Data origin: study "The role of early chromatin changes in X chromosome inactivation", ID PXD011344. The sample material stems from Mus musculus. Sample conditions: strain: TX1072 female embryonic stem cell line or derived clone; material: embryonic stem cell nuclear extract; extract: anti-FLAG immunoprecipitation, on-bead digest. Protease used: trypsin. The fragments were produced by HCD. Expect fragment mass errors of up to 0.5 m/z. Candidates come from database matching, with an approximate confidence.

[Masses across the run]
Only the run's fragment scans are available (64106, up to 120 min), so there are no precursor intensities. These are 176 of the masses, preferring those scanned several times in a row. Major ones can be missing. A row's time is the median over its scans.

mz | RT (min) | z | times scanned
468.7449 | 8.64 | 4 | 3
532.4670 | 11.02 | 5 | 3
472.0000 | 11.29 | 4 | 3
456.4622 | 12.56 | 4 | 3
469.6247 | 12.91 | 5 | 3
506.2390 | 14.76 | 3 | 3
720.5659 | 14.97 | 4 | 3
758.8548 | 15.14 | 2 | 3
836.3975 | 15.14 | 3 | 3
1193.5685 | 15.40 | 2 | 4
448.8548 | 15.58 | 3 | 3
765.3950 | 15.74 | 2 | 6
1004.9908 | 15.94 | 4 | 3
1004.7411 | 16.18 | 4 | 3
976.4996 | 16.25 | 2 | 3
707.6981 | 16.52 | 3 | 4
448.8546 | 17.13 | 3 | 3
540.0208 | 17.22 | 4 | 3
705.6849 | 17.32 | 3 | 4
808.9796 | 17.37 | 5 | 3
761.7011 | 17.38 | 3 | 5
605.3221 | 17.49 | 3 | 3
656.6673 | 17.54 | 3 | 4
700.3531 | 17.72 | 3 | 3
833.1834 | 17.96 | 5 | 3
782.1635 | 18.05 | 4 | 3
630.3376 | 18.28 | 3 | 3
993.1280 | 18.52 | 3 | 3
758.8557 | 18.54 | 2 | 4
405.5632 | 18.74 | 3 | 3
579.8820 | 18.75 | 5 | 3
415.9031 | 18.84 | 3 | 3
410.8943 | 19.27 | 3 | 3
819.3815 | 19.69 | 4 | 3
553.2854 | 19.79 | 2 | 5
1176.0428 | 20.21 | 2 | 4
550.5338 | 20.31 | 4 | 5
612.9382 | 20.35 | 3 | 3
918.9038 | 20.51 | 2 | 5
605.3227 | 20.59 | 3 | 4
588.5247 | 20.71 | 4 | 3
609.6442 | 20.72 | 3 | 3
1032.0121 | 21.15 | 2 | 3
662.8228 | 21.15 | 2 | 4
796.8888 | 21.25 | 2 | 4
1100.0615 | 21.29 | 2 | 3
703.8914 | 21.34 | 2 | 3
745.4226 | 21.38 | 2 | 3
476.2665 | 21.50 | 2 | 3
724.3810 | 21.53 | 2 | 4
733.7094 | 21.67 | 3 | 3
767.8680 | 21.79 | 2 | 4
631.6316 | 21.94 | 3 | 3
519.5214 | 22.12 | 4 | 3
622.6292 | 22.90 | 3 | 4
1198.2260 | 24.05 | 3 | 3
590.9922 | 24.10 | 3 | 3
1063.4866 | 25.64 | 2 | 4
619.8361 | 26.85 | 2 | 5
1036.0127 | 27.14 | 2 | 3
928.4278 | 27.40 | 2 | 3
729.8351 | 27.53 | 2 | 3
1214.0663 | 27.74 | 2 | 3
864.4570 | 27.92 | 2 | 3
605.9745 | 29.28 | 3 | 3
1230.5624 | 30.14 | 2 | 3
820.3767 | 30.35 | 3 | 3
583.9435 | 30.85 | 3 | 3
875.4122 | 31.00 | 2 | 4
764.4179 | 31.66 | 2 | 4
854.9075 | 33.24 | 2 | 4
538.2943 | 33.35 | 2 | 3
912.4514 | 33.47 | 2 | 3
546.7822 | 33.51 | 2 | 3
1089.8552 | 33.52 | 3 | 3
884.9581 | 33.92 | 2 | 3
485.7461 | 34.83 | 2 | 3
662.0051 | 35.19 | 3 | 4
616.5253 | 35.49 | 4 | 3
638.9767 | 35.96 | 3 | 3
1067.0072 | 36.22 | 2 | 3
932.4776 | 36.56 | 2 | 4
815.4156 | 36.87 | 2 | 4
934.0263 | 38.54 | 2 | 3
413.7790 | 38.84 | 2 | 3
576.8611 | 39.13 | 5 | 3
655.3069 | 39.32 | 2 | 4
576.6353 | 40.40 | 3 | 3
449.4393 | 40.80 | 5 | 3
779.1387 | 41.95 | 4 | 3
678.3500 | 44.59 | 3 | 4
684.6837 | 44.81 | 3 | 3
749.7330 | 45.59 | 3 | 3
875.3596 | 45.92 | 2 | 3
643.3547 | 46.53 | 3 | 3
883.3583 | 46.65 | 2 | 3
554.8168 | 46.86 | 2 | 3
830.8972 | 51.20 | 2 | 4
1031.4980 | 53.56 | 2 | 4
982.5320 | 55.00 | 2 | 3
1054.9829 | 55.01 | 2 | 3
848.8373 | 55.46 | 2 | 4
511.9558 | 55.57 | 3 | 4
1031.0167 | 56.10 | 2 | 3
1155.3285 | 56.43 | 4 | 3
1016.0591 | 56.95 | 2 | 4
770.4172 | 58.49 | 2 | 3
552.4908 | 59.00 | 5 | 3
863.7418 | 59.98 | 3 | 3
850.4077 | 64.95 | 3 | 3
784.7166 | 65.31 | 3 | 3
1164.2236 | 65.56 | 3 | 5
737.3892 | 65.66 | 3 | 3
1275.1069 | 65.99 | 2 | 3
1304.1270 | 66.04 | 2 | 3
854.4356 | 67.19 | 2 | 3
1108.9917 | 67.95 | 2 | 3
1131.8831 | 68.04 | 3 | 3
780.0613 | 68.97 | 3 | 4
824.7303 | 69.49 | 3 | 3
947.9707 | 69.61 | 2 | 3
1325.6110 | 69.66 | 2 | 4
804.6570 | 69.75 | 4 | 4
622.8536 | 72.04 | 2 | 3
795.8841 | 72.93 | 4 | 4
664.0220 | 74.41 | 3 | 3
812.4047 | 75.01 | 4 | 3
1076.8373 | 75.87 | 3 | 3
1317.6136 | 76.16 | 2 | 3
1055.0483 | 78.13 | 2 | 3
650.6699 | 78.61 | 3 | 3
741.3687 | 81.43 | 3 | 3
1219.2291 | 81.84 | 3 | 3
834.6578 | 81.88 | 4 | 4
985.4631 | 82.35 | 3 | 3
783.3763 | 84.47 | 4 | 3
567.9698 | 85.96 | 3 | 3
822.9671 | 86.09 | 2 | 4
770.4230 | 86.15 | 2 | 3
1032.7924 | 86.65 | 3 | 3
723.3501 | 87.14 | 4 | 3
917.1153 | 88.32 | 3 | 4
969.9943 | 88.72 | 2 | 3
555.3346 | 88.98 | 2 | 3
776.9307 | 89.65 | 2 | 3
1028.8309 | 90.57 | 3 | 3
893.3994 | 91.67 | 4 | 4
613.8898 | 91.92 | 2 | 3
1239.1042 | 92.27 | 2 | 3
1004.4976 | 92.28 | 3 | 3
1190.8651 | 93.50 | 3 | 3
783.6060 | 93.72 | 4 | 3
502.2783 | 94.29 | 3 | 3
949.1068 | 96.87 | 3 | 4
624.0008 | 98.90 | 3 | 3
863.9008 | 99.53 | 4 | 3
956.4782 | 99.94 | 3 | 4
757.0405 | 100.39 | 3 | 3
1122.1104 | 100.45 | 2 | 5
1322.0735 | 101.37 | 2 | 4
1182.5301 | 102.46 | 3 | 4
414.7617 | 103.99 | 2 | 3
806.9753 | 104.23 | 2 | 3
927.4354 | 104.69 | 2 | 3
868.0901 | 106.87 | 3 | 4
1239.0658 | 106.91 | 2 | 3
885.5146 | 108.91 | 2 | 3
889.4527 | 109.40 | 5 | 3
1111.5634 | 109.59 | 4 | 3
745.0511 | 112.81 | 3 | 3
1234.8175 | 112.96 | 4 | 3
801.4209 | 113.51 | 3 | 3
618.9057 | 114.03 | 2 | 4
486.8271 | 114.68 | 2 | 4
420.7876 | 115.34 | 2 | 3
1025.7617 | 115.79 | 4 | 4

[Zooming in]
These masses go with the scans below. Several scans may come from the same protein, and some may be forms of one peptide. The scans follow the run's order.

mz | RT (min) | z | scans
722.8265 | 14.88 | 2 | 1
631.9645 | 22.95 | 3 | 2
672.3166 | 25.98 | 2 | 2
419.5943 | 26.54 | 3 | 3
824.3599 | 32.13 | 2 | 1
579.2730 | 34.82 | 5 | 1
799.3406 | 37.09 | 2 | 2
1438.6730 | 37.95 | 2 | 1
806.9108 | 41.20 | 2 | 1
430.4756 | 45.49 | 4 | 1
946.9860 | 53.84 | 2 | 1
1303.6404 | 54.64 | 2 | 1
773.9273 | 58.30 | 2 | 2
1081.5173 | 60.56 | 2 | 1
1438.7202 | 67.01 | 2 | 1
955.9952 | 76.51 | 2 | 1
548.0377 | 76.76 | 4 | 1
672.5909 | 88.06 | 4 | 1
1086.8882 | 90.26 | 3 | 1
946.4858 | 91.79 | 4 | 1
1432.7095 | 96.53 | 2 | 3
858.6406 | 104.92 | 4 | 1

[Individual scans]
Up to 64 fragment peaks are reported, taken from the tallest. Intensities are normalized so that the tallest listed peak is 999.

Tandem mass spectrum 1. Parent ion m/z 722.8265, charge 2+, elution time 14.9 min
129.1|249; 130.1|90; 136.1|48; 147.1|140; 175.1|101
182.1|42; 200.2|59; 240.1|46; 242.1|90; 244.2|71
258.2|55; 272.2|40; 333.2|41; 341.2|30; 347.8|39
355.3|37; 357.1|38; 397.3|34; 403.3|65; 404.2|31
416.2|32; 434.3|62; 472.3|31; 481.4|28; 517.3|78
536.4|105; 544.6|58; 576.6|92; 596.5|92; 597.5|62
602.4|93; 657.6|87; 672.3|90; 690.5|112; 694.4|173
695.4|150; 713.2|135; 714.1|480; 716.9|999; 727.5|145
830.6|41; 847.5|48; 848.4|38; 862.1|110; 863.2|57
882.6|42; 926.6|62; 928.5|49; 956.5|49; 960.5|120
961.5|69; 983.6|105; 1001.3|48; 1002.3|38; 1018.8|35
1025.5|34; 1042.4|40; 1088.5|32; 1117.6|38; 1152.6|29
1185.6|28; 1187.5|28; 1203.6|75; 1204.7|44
Peptide: [Acetyl]-AQDQGEKENPMR
Posterior probability: 40%
Source protein: Large ribosomal subunit protein uL5 (Rpl11, Q9CXW4), if the peptide is right
Matched peaks: parent-H2O++ 714.1, y8 960.5, y1 175.1, y10++ 602.4, b2 242.1, y11-H2O++ 657.6, y4 517.3, y10 1203.6, y8 iso1 961.5, y3 403.3, b8 928.5, y10 iso1 1204.7, b9 1042.4, b3 357.1, b9-NH3 1025.5, y9 1088.5, y10-H2O 1185.6

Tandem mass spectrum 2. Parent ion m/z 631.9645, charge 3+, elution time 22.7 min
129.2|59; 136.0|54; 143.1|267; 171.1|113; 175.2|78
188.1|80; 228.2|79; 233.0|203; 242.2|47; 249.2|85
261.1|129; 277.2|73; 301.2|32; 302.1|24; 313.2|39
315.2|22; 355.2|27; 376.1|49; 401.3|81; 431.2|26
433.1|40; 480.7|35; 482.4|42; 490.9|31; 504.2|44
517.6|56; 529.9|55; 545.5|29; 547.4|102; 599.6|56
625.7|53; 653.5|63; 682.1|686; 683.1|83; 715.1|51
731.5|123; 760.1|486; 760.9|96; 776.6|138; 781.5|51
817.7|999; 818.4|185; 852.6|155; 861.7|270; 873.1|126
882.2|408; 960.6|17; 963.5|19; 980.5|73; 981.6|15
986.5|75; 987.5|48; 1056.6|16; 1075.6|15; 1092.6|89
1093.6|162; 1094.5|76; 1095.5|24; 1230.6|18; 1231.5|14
Peptide: MEDGVGCLETAEEAKRR
Posterior probability: 99%
Source protein: Myosin-9 (Myh9, Q8VDD5)
Matched peaks: y15++ 817.7, y12++ 682.1, y14++ 760.1, y16++ 882.2, a2 233.0, b2 261.1, y16-H2O++ 873.1, y13++ 731.5, y1 175.2, y11++ 653.5, b3 376.1, a5 504.2, b4 433.1, y2-H2O 313.2, y8++ 480.7, y8 960.6

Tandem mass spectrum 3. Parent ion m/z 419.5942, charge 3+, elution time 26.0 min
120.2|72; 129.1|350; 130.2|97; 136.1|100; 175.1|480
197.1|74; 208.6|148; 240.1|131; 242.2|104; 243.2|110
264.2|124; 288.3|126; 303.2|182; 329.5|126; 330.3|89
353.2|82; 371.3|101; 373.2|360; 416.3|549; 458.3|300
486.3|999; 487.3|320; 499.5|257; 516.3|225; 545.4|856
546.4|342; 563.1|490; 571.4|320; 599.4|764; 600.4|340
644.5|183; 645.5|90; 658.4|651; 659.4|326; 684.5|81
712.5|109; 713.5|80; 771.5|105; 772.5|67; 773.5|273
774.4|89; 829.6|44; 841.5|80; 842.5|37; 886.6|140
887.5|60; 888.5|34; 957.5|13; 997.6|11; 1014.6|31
Peptide: LKNELLEIKR at M+1
Posterior probability: 90%
Matched peaks: y4 545.4, y5 658.4, y3 416.3, y1 175.1, y4 iso1 546.4, y5 iso1 659.4, y2 303.2, b4++ 243.2, y6 771.5, b2 242.2, y6 iso1 772.5, y8 1014.6

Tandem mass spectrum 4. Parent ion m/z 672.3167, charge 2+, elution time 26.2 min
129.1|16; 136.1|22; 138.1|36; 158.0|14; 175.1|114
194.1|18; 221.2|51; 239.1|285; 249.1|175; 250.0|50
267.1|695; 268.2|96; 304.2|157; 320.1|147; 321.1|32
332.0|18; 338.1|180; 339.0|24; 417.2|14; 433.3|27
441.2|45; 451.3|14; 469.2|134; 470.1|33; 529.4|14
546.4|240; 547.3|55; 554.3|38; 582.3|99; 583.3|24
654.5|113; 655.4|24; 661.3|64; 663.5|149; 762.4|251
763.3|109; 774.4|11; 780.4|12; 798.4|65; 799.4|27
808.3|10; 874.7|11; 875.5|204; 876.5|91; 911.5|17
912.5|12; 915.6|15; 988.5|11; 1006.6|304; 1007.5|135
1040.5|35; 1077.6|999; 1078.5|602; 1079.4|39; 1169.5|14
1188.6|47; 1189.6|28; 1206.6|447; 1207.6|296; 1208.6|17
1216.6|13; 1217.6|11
Peptide: HEAMITDLEER
Posterior probability: 99%
Source protein: Myosin-9 (Myh9, Q8VDD5)
Matched peaks: y9 1077.6, b2 267.1, y9 iso1 1078.5, y10 1206.6, y8 1006.6, y10 iso1 1207.6, a2 239.1, y6 762.4, y4 546.4, y7 875.5, b3 338.1, b2-H2O 249.1, y2 304.2, parent-H2O++ 663.5, b3-H2O 320.1, y8 iso1 1007.5, b4 469.2, y1 175.1, y6 iso1 763.3, b5 582.3, y7 iso1 876.5, b7 798.4, y5 661.3, y4 iso1 547.3, y10-H2O 1188.6, a4 441.2, a5 554.3, b9 1040.5, b4 iso1 470.1, b7 iso1 799.4, y3 433.3, b5 iso1 583.3, b8 911.5, b10 1169.5, b8 iso1 912.5, b7-H2O 780.4

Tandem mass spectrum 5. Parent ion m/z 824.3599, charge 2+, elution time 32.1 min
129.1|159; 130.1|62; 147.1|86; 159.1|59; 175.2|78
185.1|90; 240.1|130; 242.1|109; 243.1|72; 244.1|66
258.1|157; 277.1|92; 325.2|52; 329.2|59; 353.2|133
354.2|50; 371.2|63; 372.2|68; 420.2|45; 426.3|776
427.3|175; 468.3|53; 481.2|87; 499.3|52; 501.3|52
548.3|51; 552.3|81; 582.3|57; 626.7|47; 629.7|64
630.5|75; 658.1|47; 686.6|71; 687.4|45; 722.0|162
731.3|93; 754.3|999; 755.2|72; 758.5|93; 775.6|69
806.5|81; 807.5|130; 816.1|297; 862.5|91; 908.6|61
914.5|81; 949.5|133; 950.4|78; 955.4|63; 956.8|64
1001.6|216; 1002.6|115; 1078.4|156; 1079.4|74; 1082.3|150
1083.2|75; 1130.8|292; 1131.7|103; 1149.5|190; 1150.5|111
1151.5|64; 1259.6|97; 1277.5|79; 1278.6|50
Peptide: EQLQAESMSCDPPGR
Posterior probability: 99%
Source protein: CWF19-like protein 2 (Cwf19l2, Q8BG79)
Matched peaks: y4 426.3, y11 1149.5, y4 iso1 427.3, b2 258.1, y10 1078.4, y9 949.5, b3-H2O 353.2, b2-H2O 240.1, y11 iso1 1150.5, y7 731.3, y8 862.5, b4-H2O 481.2, b5-H2O 552.3, y12 1277.5, y1 175.2, y9 iso1 950.4, b3 371.2, y3 329.2, b4 499.3, y12 iso1 1278.6

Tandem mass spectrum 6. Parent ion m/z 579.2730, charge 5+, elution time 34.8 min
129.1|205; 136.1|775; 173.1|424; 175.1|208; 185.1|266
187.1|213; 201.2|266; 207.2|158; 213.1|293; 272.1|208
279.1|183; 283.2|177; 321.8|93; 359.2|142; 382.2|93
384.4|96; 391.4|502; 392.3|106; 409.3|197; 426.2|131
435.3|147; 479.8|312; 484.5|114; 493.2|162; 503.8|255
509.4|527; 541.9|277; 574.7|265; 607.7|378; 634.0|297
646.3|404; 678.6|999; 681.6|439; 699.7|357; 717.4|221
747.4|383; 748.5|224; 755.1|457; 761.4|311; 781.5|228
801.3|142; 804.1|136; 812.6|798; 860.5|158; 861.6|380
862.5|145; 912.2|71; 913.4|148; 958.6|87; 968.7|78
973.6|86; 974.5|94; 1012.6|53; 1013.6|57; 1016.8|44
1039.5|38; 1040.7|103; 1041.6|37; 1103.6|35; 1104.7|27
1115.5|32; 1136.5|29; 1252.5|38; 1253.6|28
Peptide: TVAYFYDPDVGNFHYGAGHPM[Oxidation]KPHR
Posterior probability: 99%
Source protein: Histone deacetylase 3 (Hdac3, O88895)
Matched peaks: y18+++ 678.6, Imm-Y 136.1, y6++ or y3-H2O 391.4, a2 173.1, y17+++ 646.3, y15++ 861.6, y16+++ 607.7, y11++ 634.0, b2 201.2, y15+++ 574.7, y6 781.5, y1 175.1, b3 272.1, y3 409.3, b7 860.5, b4 435.3, y17++ 968.7, y18++ 1016.8, y10 1103.6, y10 iso1 1104.7

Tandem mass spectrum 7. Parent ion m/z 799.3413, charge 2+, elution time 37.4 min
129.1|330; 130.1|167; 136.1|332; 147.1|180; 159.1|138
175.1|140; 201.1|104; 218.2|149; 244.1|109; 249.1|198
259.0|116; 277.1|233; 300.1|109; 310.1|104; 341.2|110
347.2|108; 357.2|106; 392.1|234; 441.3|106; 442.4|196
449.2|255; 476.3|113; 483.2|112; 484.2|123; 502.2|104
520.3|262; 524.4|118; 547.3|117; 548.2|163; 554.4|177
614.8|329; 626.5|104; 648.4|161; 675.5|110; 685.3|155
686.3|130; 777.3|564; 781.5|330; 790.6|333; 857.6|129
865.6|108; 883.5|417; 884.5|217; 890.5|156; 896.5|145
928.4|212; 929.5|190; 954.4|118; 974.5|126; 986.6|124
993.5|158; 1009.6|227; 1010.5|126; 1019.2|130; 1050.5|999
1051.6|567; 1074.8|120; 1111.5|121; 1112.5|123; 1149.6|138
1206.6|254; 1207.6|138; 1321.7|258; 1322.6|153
Peptide: M[Oxidation]EDGVGCLETAEEAK
Posterior probability: 99%
Source protein: Myosin-9 (Myh9, Q8VDD5)
Matched peaks: y10 1050.5, y10 iso1 1051.6, y7 777.3, parent-H2O++ 790.6, y1-H2O 129.1, a5 520.3, y13 1321.7, b4 449.2, y12 1206.6, b3 392.1, b2 277.1, a2 249.1, y1 147.1, b5 548.2, y6 648.4, y9 993.5, y8 890.5, y13 iso1 1322.6, y2 218.2, y12 iso1 1207.6, y11 1149.6, y5 547.3, b2-H2O 259.0, y4 476.3, y3 347.2, y2-NH3 201.1

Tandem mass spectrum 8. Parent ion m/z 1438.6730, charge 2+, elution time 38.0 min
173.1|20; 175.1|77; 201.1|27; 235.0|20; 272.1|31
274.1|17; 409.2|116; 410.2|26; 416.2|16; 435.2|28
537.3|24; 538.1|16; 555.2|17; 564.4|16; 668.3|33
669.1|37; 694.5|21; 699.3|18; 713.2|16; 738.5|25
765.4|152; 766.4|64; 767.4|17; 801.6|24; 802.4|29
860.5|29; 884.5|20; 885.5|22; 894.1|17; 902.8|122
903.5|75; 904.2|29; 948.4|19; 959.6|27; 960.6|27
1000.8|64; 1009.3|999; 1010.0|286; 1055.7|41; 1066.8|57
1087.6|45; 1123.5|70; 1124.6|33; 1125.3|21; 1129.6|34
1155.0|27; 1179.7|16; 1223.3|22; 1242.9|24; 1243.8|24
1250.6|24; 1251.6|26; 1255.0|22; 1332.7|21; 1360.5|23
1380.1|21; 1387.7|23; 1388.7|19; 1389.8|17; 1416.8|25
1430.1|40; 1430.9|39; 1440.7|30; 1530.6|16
Compared with scan 6, this peptide measures about 16.00 Da lighter. Recurring here: scan 6's b2, b3, b4, b7, y1 and y3. Shifted by that mass, divided by the ion's charge: that scan's y6 to 765.4, y10 to 1087.6, y17++ to 960.6, y18++ to 1009.3.
Peptide: TVAYFYDPDVGNFHYGAGHPMKPHR
Posterior probability: 99%
Source protein: Histone deacetylase 3 (Hdac3, O88895)
Matched peaks: y18++ 1009.3, y6 765.4, y16++ 902.8, y3 409.2, y1 175.1, y6 iso1 766.4, y10 1087.6, y5 668.3, b3 272.1, b7 860.5, b4 435.2, y17++ 960.6, b2 201.1, y8 959.6, y3 iso1 410.2, y11 1250.6, y4 537.3, y12 1387.7, y7-NH3 885.5, y12++ 694.5, a2 173.1, y7-H2O 884.5, y12 iso1 1388.7

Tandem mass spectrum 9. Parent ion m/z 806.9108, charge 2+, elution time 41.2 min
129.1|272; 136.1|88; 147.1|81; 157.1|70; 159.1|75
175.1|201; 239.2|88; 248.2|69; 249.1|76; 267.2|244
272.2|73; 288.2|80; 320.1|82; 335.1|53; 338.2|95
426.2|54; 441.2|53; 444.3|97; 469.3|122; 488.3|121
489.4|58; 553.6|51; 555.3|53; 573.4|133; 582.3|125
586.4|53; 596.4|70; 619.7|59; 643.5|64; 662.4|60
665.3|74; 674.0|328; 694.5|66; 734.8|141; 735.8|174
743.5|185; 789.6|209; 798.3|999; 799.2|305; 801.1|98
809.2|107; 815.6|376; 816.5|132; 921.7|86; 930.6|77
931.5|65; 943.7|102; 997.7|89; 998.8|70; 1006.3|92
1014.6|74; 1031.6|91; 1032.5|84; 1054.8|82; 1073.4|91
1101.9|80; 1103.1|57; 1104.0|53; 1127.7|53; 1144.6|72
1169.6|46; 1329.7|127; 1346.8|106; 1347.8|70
Against scan 4, the neutral mass is about 269.19 Da heavier. Shared peaks include scan 4's b2, b3, b4, b5, b10 and y1. Moved by the same mass: scan 4's y2 to 573.4 (y4 here), y4 to 815.6 (y6 here), y5 to 930.6 (y7 here), y6 to 1031.6 (y8 here), y7 to 1144.6 (y9 here).
Peptide: HEAMITDLEERLR
Posterior probability: 99%
Source protein: Myosin-9 (Myh9, Q8VDD5)
Matched peaks: parent-H2O++ 798.3, y6 815.6, y11++ 674.0, b2 267.2, y1 175.1, y4 573.4, y6 iso1 816.5, y11-NH3 1329.7, b5 582.3, b4 469.3, y11 1346.8, y3 444.3, b3 338.2, y8 1031.6, a2 239.2, b3-H2O 320.1, y2 288.2, y7 930.6, b2-H2O 249.1, y8-NH3 1014.6, b6-H2O 665.3, y9 1144.6, y1-H2O 157.1, y11 iso1 1347.8, y3-H2O 426.2, y9-NH3 1127.7, y4-H2O 555.3, a4 441.2, b10 1169.6

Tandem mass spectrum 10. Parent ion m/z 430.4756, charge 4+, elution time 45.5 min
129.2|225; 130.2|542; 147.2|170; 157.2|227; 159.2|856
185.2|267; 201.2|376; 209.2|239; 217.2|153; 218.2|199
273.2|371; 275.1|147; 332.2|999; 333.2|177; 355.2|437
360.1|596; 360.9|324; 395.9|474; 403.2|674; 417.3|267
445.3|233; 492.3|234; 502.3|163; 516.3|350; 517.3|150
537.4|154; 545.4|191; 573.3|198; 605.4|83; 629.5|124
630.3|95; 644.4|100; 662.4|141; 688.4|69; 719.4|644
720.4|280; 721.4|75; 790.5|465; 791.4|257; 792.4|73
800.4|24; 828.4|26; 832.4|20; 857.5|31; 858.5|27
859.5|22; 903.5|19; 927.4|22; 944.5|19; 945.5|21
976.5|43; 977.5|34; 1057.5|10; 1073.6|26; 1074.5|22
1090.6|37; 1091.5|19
Peptide: ICDIAINWAGGLHHAK
Posterior probability: 99%
Source protein: Histone deacetylase 3 (Hdac3, O88895)
Matched peaks: b3 332.2, Imm-W 159.2, y7 719.4, y7++ 360.1, y1-NH3 130.2, y8++ 395.9, y8 790.5, y3 355.2, y2-NH3 201.2, b5 516.3, y7 iso1 720.4, a4 417.3, y8 iso1 791.4, y4 492.3, b4 445.3, y1-H2O 129.2, y2 218.2, y1 147.2, b2 217.2, b5 iso1 517.3, y6 662.4, b6 or y12-NH3++ 629.5, y6-H2O 644.4, y5 605.4, y9 976.5, y10 1090.6, y9 iso1 977.5, y10-NH3 1073.6, y10-NH3 iso1 1074.5, y10 iso1 1091.5, b10 1057.5

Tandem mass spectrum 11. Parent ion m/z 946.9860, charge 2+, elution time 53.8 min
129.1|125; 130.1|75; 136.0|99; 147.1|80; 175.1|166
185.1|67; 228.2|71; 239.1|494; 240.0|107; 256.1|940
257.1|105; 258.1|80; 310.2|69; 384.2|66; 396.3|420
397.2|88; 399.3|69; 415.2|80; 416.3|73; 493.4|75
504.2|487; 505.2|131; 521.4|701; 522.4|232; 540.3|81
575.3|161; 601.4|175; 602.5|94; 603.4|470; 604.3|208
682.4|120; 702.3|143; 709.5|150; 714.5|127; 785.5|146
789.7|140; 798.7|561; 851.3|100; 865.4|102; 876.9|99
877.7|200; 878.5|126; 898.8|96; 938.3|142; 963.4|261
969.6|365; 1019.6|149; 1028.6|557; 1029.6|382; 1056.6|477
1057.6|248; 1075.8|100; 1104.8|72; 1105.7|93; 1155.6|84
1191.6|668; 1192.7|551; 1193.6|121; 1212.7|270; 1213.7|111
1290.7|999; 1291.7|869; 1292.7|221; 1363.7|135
Peptide: VRPC[Trioxidation]VVYGGAEIGQQIR
Posterior probability: 85%
Source protein: ATP-dependent RNA helicase DDX3X (Ddx3x, Q62167)
Matched peaks: y12 1290.7, b2 256.1, y12 iso1 1291.7, y11 1191.6, y10 1028.6, y11 iso1 1192.7, b2-NH3 239.1, b4 504.2, b5 603.4, y10 iso1 1029.6, b5 iso1 604.3, y5 601.4, y1 175.1, a5 575.3, b6 702.3, parent-H2O++ 938.3, b4 iso1 505.2, y6 714.5, b7 865.4, Imm-Y 136.0, y3 416.3, a2 228.2, y3-NH3 399.3

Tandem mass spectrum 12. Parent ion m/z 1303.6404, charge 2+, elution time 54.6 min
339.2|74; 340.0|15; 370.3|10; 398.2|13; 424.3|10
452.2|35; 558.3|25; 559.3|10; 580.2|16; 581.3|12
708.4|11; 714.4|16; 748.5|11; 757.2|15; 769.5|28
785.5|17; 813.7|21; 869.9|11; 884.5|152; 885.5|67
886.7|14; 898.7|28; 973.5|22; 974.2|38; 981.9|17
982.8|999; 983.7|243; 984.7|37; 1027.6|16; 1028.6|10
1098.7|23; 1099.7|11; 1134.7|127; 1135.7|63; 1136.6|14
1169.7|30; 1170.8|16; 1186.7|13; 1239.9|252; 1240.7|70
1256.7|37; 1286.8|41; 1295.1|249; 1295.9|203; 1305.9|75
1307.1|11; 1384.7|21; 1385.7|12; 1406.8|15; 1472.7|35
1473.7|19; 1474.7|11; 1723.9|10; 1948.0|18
Peptide: LQRELEDATETADAMNREVSSLK
Posterior probability: 90%
Source protein: Myosin-9 (Myh9, Q8VDD5)
Matched peaks: b7 884.5, y10 1134.7, b7 iso1 885.5, y10 iso1 1135.7, b11 1286.8, b13 1472.7, b6 769.5, b13 iso1 1473.7

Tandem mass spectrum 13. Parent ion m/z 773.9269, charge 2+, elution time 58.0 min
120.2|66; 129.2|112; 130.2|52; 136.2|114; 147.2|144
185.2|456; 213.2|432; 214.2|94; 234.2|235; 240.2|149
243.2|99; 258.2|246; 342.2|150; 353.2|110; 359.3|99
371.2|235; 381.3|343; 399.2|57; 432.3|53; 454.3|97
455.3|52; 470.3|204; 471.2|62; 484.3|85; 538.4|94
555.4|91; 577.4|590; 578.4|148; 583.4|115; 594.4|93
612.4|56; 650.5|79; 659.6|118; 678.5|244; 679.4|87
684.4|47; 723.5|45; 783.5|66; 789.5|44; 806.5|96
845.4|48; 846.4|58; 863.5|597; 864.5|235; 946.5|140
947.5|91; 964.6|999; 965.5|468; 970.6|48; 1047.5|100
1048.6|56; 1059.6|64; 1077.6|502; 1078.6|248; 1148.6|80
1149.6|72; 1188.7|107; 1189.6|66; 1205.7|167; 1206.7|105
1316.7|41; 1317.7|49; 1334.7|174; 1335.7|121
Peptide: VLEQLTGQTPVFSK
Posterior probability: 99%
Source protein: Large ribosomal subunit protein uL5 (Rpl11, Q9CXW4)
Matched peaks: y9 964.6, y8 863.5, y5 577.4, y10 1077.6, y9 iso1 965.5, a2 185.2, b2 213.2, y3 381.3, y10 iso1 1078.6, y6 678.5, y8 iso1 864.5, y2 234.2, b4 470.3, y12 1334.7, y11 1205.7, b3 342.2, y5 iso1 578.4, y1 147.2, y9-H2O 946.5, y12 iso1 1335.7, b5 583.4, y1-H2O 129.2, y11-NH3 1188.7, y11 iso1 1206.7, y7 806.5, y11-H2O++ 594.4, a5 555.4, y6 iso1 679.4, b11-H2O 1148.6, y11-NH3 iso1 1189.6, Imm-F 120.2, y10-H2O 1059.6, b4 iso1 471.2, y8-NH3 846.4, y8++ 432.3, y12-NH3 1317.7, b9 970.6, y8-H2O 845.4, b6 684.4, b7-H2O 723.5, y7-NH3 789.5, y12-H2O 1316.7

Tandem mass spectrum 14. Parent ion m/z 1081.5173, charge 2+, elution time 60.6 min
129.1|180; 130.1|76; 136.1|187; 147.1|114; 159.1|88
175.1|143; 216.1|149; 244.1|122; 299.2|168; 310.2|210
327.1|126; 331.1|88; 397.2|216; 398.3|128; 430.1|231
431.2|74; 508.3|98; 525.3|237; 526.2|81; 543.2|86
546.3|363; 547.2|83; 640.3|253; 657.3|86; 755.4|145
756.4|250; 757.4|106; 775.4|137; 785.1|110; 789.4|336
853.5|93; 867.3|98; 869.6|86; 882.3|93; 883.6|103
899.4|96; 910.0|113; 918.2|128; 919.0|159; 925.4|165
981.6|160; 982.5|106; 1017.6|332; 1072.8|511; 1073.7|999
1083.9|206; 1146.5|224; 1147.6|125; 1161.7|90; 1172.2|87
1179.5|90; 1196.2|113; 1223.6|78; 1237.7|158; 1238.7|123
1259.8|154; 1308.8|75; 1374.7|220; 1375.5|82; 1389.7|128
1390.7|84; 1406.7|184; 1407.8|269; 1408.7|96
Peptide: YYCLNVPLRDGIDDQSYK
Posterior probability: 99%
Source protein: Histone deacetylase 3 (Hdac3, O88895)
Matched peaks: parent-H2O++ 1072.8, b12 1407.8, y5 640.3, b6 756.4, y4 525.3, b3 430.1, y3 397.2, y2 310.2, y12 1406.7, y1-H2O 129.1, a2 299.2, y8 925.4, b10 1237.7, y6 755.4, y12-NH3 or b12-H2O 1389.7, b2 327.1, b10 iso1 1238.7, y1 147.1, b6 iso1 757.4, b15++ 883.6, y4-NH3 508.3, b12 iso1 1408.7, b7 853.5, b4 543.2, b5 657.3, y4 iso1 526.2, b3 iso1 431.2

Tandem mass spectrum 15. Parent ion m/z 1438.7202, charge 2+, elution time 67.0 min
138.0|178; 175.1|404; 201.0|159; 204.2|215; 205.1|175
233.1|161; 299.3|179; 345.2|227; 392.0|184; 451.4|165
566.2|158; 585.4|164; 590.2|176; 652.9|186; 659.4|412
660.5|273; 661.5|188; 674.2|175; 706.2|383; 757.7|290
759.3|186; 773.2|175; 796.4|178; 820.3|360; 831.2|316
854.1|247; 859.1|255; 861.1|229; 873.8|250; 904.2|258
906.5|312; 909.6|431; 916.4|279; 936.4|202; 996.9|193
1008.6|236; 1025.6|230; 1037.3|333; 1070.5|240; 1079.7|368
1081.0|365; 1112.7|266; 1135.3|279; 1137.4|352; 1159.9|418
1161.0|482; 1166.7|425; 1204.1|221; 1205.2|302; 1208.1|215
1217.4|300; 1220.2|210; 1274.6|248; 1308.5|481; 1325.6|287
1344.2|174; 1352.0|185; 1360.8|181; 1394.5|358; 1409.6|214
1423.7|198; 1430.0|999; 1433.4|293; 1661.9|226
Peptide: FSKVEDMAELTCLNEASVLHNLKER
Posterior probability: 90%
Source protein: Myosin-9 (Myh9, Q8VDD5)
Matched peaks: parent-H2O++ 1430.0, y7 909.6, y10 1166.7, y5 659.4, y1 175.1, b6 706.2, b7-NH3 820.3, b9 1037.3, y8 1008.6, b3-H2O 345.2, y21++ 1208.1, y12 1409.6, y6 796.4

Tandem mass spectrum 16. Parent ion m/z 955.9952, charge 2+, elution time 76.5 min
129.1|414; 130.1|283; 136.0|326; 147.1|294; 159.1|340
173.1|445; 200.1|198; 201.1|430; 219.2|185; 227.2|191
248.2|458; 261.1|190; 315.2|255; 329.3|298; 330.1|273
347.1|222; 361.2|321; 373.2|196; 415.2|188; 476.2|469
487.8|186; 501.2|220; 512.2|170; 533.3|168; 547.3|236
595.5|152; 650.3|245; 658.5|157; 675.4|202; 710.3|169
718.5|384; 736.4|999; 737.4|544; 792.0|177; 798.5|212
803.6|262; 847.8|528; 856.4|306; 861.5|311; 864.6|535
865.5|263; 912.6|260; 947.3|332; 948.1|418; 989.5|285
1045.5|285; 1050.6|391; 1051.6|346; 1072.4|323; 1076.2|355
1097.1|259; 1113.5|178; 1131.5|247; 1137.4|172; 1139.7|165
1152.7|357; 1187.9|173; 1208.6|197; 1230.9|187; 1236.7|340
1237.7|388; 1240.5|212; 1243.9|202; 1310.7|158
Peptide: SLQFAQWWKPYDITK
Posterior probability: 99%
Source protein: CWF19-like protein 2 (Cwf19l2, Q8BG79)
Matched peaks: y6 736.4, y6 iso1 737.4, y7 864.6, b4 or y4 476.2, y2 248.2, a2 173.1, b2 201.1, y1-H2O 129.1, y8 1050.6, y11++ or b11++ 718.5, y9 1236.7, Imm-W 159.1, parent-H2O++ 947.3, Imm-Y 136.0, y3 361.2, b7 861.5, y13++ 856.4, b3 329.3, y1 147.1, y7 iso1 865.5, y14++ 912.6, b5 547.3, b6 675.4, y12++ 792.0, b6-NH3 658.5

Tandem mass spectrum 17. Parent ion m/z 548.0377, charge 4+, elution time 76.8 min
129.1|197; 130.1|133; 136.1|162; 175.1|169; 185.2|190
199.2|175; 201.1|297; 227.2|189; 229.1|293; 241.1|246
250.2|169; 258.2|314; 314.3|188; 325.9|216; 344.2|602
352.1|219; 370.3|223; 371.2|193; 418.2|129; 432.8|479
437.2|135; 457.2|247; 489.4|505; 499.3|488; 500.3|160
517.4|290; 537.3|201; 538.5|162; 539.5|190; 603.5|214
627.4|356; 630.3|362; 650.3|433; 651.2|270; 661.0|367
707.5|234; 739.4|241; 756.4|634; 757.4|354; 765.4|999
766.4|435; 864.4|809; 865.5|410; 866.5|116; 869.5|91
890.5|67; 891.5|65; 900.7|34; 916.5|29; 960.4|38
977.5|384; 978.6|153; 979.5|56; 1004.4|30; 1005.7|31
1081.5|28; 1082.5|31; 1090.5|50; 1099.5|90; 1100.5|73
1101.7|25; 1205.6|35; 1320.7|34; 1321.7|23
Peptide: TRLQQELDDLLVDLD[Dehydrated]HQR
Posterior probability: 85%
Source protein: Myosin-9 (Myh9, Q8VDD5)
Matched peaks: y6 765.4, y7 864.4, b6 756.4, y8++ 489.4, b4 499.3, y7++ 432.8, y6 iso1 766.4, y5 650.3, y7 iso1 865.5, y8 977.5, y11++ 661.0, b5 627.4, b6 iso1 757.4, b2 258.2, b2-NH3 241.1, b6-NH3 739.4, y5++ 325.9, y10++ 603.5, y4 537.3, b5++ 314.3, y1 175.1, b4++ 250.2, b4 iso1 500.3, y8 iso1 978.6, b7 869.5, b9 1099.5, b9 iso1 1100.5, y9 1090.5, y8-NH3 960.4, y10 1205.6, y11 1320.7, b9-NH3 1082.5, b9-H2O 1081.5, y11 iso1 1321.7

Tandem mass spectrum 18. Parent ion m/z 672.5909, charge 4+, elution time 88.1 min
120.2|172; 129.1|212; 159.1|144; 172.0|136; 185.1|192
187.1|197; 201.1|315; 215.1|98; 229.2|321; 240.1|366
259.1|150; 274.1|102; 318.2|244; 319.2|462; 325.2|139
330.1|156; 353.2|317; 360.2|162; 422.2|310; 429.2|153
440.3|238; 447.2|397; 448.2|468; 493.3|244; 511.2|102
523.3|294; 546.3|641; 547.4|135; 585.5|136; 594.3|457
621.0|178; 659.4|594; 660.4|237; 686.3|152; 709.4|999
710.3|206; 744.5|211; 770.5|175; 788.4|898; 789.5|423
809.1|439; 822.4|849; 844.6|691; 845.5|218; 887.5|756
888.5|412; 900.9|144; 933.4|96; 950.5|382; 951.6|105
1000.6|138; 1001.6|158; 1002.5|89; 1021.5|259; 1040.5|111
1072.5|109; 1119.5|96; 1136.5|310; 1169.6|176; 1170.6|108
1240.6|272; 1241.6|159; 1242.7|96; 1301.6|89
Peptide: NGFEPASLKEEVGEEAIVELVENGK
Posterior probability: 99%
Source protein: Myosin-9 (Myh9, Q8VDD5)
Matched peaks: y7 788.4, y8 887.5, b16++ 844.6, y5 546.3, y6 659.4, b4 448.2, b3 319.2, b15++ 809.1, y7 iso1 789.5, y8 iso1 888.5, y4 447.2, b18++ 950.5, y3 318.2, y6 iso1 660.4, y1-H2O 129.1, b14++ 744.5, y2-NH3 187.1, y7-H2O 770.5, Imm-F 120.2, y6++ 330.1, y4-H2O 429.2, b7-NH3 686.3, b17++ 900.9, y9 1000.6, b2 172.0, y5 iso1 547.4, y20++ 1072.5, b12 1301.6

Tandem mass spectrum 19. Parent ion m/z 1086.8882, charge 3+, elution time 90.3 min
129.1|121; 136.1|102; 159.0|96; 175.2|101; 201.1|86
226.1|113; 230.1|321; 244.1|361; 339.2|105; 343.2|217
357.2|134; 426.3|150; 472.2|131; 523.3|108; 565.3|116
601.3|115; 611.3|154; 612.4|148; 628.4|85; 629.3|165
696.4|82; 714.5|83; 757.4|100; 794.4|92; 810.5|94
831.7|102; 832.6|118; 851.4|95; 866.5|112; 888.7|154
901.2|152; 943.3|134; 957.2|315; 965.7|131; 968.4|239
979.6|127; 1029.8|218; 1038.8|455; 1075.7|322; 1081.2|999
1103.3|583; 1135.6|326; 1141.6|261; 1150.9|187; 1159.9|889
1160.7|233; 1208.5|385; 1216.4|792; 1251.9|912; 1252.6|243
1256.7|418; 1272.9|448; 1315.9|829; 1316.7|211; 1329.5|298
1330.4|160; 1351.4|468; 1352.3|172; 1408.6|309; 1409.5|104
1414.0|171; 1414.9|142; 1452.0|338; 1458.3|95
Peptide: ENISNAQALLEYHLSYLQEVEQLRLER
Posterior probability: 90%
Source protein: FMR1 autosomal homolog 2 (Fxr2, A0A991EKZ2)
Matched peaks: parent-H2O+++ 1081.2, y20++ 1251.9, y18++ 1159.9, y21++ 1315.9, y19++ 1216.4, y17++ 1103.3, y22++ 1351.4, y16++ 1038.8, b2 244.1, y24++ 1452.0, y15++ 957.2, y23++ 1408.6, y24+++ 968.4, b6 629.3, b6-H2O 611.3, y14++ 888.7, y22+++ 901.2, b4-H2O 426.3, b3 357.2, y7++ 472.2, a6 601.3, b2-H2O 226.1, b3-H2O 339.2, Imm-Y 136.1, y1 175.2, b7 757.4, b8-H2O 810.5

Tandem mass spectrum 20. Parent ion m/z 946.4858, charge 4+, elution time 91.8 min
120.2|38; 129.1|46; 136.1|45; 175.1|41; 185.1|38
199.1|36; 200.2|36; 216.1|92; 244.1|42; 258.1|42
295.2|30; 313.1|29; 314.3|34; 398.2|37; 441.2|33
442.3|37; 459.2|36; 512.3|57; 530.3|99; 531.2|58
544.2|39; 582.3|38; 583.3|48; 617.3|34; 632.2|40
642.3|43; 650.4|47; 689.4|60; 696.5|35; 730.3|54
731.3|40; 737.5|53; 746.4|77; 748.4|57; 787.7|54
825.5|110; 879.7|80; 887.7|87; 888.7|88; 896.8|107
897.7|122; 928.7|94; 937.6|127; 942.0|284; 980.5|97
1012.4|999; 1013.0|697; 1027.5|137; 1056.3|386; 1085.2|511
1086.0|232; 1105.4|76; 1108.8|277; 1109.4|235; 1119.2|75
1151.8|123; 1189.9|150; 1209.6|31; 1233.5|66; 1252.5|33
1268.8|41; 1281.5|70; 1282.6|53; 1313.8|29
Peptide: NTDQASMPDNTAAQKVSHLLGIN[Deamidated]VTDFTRGILTPR
Posterior probability: 45%
Source protein: Myosin-9 (Myh9, Q8VDD5), if the peptide is right
Matched peaks: y18++ 1012.4, y30+++ 1085.2, y19++ 1056.3, y33+++ 1189.9, y32+++ 1151.8, b5 530.3, y27+++ 980.5, b2 216.1, y16++ 887.7, b7 748.4, b5-H2O 512.3, b7-H2O 730.3, y1 175.1, y5-NH3 582.3, Imm-F 120.2, b4 459.2, b2-NH3 199.1, b6 617.3, b4-H2O 441.2, b3-H2O 313.1

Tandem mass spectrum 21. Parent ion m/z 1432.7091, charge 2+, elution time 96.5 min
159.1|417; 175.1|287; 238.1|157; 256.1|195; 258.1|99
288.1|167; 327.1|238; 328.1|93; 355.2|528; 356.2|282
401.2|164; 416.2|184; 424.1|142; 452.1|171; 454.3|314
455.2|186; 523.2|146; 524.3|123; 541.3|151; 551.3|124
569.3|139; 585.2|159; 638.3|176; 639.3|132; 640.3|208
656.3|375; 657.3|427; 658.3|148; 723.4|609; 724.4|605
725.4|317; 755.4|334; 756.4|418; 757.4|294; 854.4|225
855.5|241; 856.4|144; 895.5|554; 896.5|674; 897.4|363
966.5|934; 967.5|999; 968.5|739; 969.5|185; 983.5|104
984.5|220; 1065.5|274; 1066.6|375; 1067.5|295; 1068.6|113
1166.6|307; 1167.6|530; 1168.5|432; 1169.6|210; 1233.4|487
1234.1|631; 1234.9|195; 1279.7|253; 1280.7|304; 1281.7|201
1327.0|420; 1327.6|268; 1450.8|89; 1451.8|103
Peptide: unassigned

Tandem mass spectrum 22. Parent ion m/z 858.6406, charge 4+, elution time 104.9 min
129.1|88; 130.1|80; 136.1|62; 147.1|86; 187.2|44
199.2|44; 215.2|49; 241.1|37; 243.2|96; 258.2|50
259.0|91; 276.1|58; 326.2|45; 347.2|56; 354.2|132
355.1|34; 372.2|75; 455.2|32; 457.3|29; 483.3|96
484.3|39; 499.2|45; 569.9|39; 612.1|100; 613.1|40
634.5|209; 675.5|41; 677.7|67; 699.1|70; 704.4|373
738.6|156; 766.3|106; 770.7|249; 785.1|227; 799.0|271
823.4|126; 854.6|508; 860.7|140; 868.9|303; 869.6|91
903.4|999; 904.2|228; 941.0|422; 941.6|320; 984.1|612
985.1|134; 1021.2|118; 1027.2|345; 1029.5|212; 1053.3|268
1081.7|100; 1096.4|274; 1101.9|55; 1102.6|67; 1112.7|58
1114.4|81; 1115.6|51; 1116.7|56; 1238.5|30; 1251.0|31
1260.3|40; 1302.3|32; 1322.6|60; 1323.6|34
Peptide: [Gln->pyro-Glu]-QELEEICHDLEARVEEEEERCQYLQAEK
Posterior probability: 99%
Source protein: Myosin-9 (Myh9, Q8VDD5)
Matched peaks: y22+++ 903.4, y24+++ 984.1, y23+++ 941.0, y17+++ 704.4, y25+++ 1027.2, y21+++ 868.9, y19+++ 785.1, b25+++ 1029.5, y10++ 634.5, b3 354.2, y20+++ 823.4, b5 612.1, b4 483.3, y2-NH3 259.0, y1-H2O 129.1, y1 147.1, y11++ 699.1, Imm-Y 136.1, b11 1322.6, y2 276.1, y3 347.2, y2-H2O 258.2, a3 326.2, b5 iso1 613.1, y9++ 569.9, b4 iso1 484.3, b2 241.1, b11 iso1 1323.6, b3 iso1 355.1, a4 455.2, y4-H2O 457.3

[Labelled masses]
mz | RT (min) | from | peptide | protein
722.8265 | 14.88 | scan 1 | [Acetyl]-AQDQGEKENPMR (only a guess) | Rpl11, if the peptide is right
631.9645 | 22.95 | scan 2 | MEDGVGCLETAEEAKRR | Myh9
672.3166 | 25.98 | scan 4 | HEAMITDLEER | Myh9
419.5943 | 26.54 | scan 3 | LKNELLEIKR at M+1 | -
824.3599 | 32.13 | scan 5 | EQLQAESMSCDPPGR | Cwf19l2
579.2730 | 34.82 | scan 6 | TVAYFYDPDVGNFHYGAGHPM[Oxidation]KPHR | Hdac3
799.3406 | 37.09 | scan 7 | M[Oxidation]EDGVGCLETAEEAK | Myh9
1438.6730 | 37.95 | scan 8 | TVAYFYDPDVGNFHYGAGHPMKPHR | Hdac3
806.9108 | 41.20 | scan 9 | HEAMITDLEERLR | Myh9
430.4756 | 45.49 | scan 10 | ICDIAINWAGGLHHAK | Hdac3
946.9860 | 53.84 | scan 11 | VRPC[Trioxidation]VVYGGAEIGQQIR | Ddx3x
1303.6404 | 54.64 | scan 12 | LQRELEDATETADAMNREVSSLK | Myh9
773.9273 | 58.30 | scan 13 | VLEQLTGQTPVFSK | Rpl11
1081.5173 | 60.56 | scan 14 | YYCLNVPLRDGIDDQSYK | Hdac3
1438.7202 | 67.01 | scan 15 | FSKVEDMAELTCLNEASVLHNLKER | Myh9
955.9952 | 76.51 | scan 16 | SLQFAQWWKPYDITK | Cwf19l2
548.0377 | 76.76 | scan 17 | TRLQQELDDLLVDLD[Dehydrated]HQR | Myh9
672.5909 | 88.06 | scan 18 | NGFEPASLKEEVGEEAIVELVENGK | Myh9
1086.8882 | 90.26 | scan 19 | ENISNAQALLEYHLSYLQEVEQLRLER | Fxr2
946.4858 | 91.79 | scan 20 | NTDQASMPDNTAAQKVSHLLGIN[Deamidated]VTDFTRGILTPR (only a guess) | Myh9, if the peptide is right
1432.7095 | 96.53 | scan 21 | unknown | -
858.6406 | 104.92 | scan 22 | [Gln->pyro-Glu]-QELEEICHDLEARVEEEEERCQYLQAEK | Myh9

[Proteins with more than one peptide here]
- Scans 2, 4, 7, 9, 12, 15, 17, 18 and 22: 9 peptides of Myosin-9 (Myh9, Q8VDD5). These scans cover residues 39-63, 80-104, 911-938, 1025-1037, 1373-1389, 1416-1433 and 1896-1918 of its 1960 residues. Scan 20 may belong here too.
- Scans 5 and 16: 2 peptides of CWF19-like protein 2 (Cwf19l2, Q8BG79). These scans cover residues 447-461 and 869-883 of its 887 residues.
- Scans 6, 8, 10 and 14: 3 peptides of Histone deacetylase 3 (Hdac3, O88895). These scans cover residues 4-28, 122-137 and 216-233 of its 428 residues.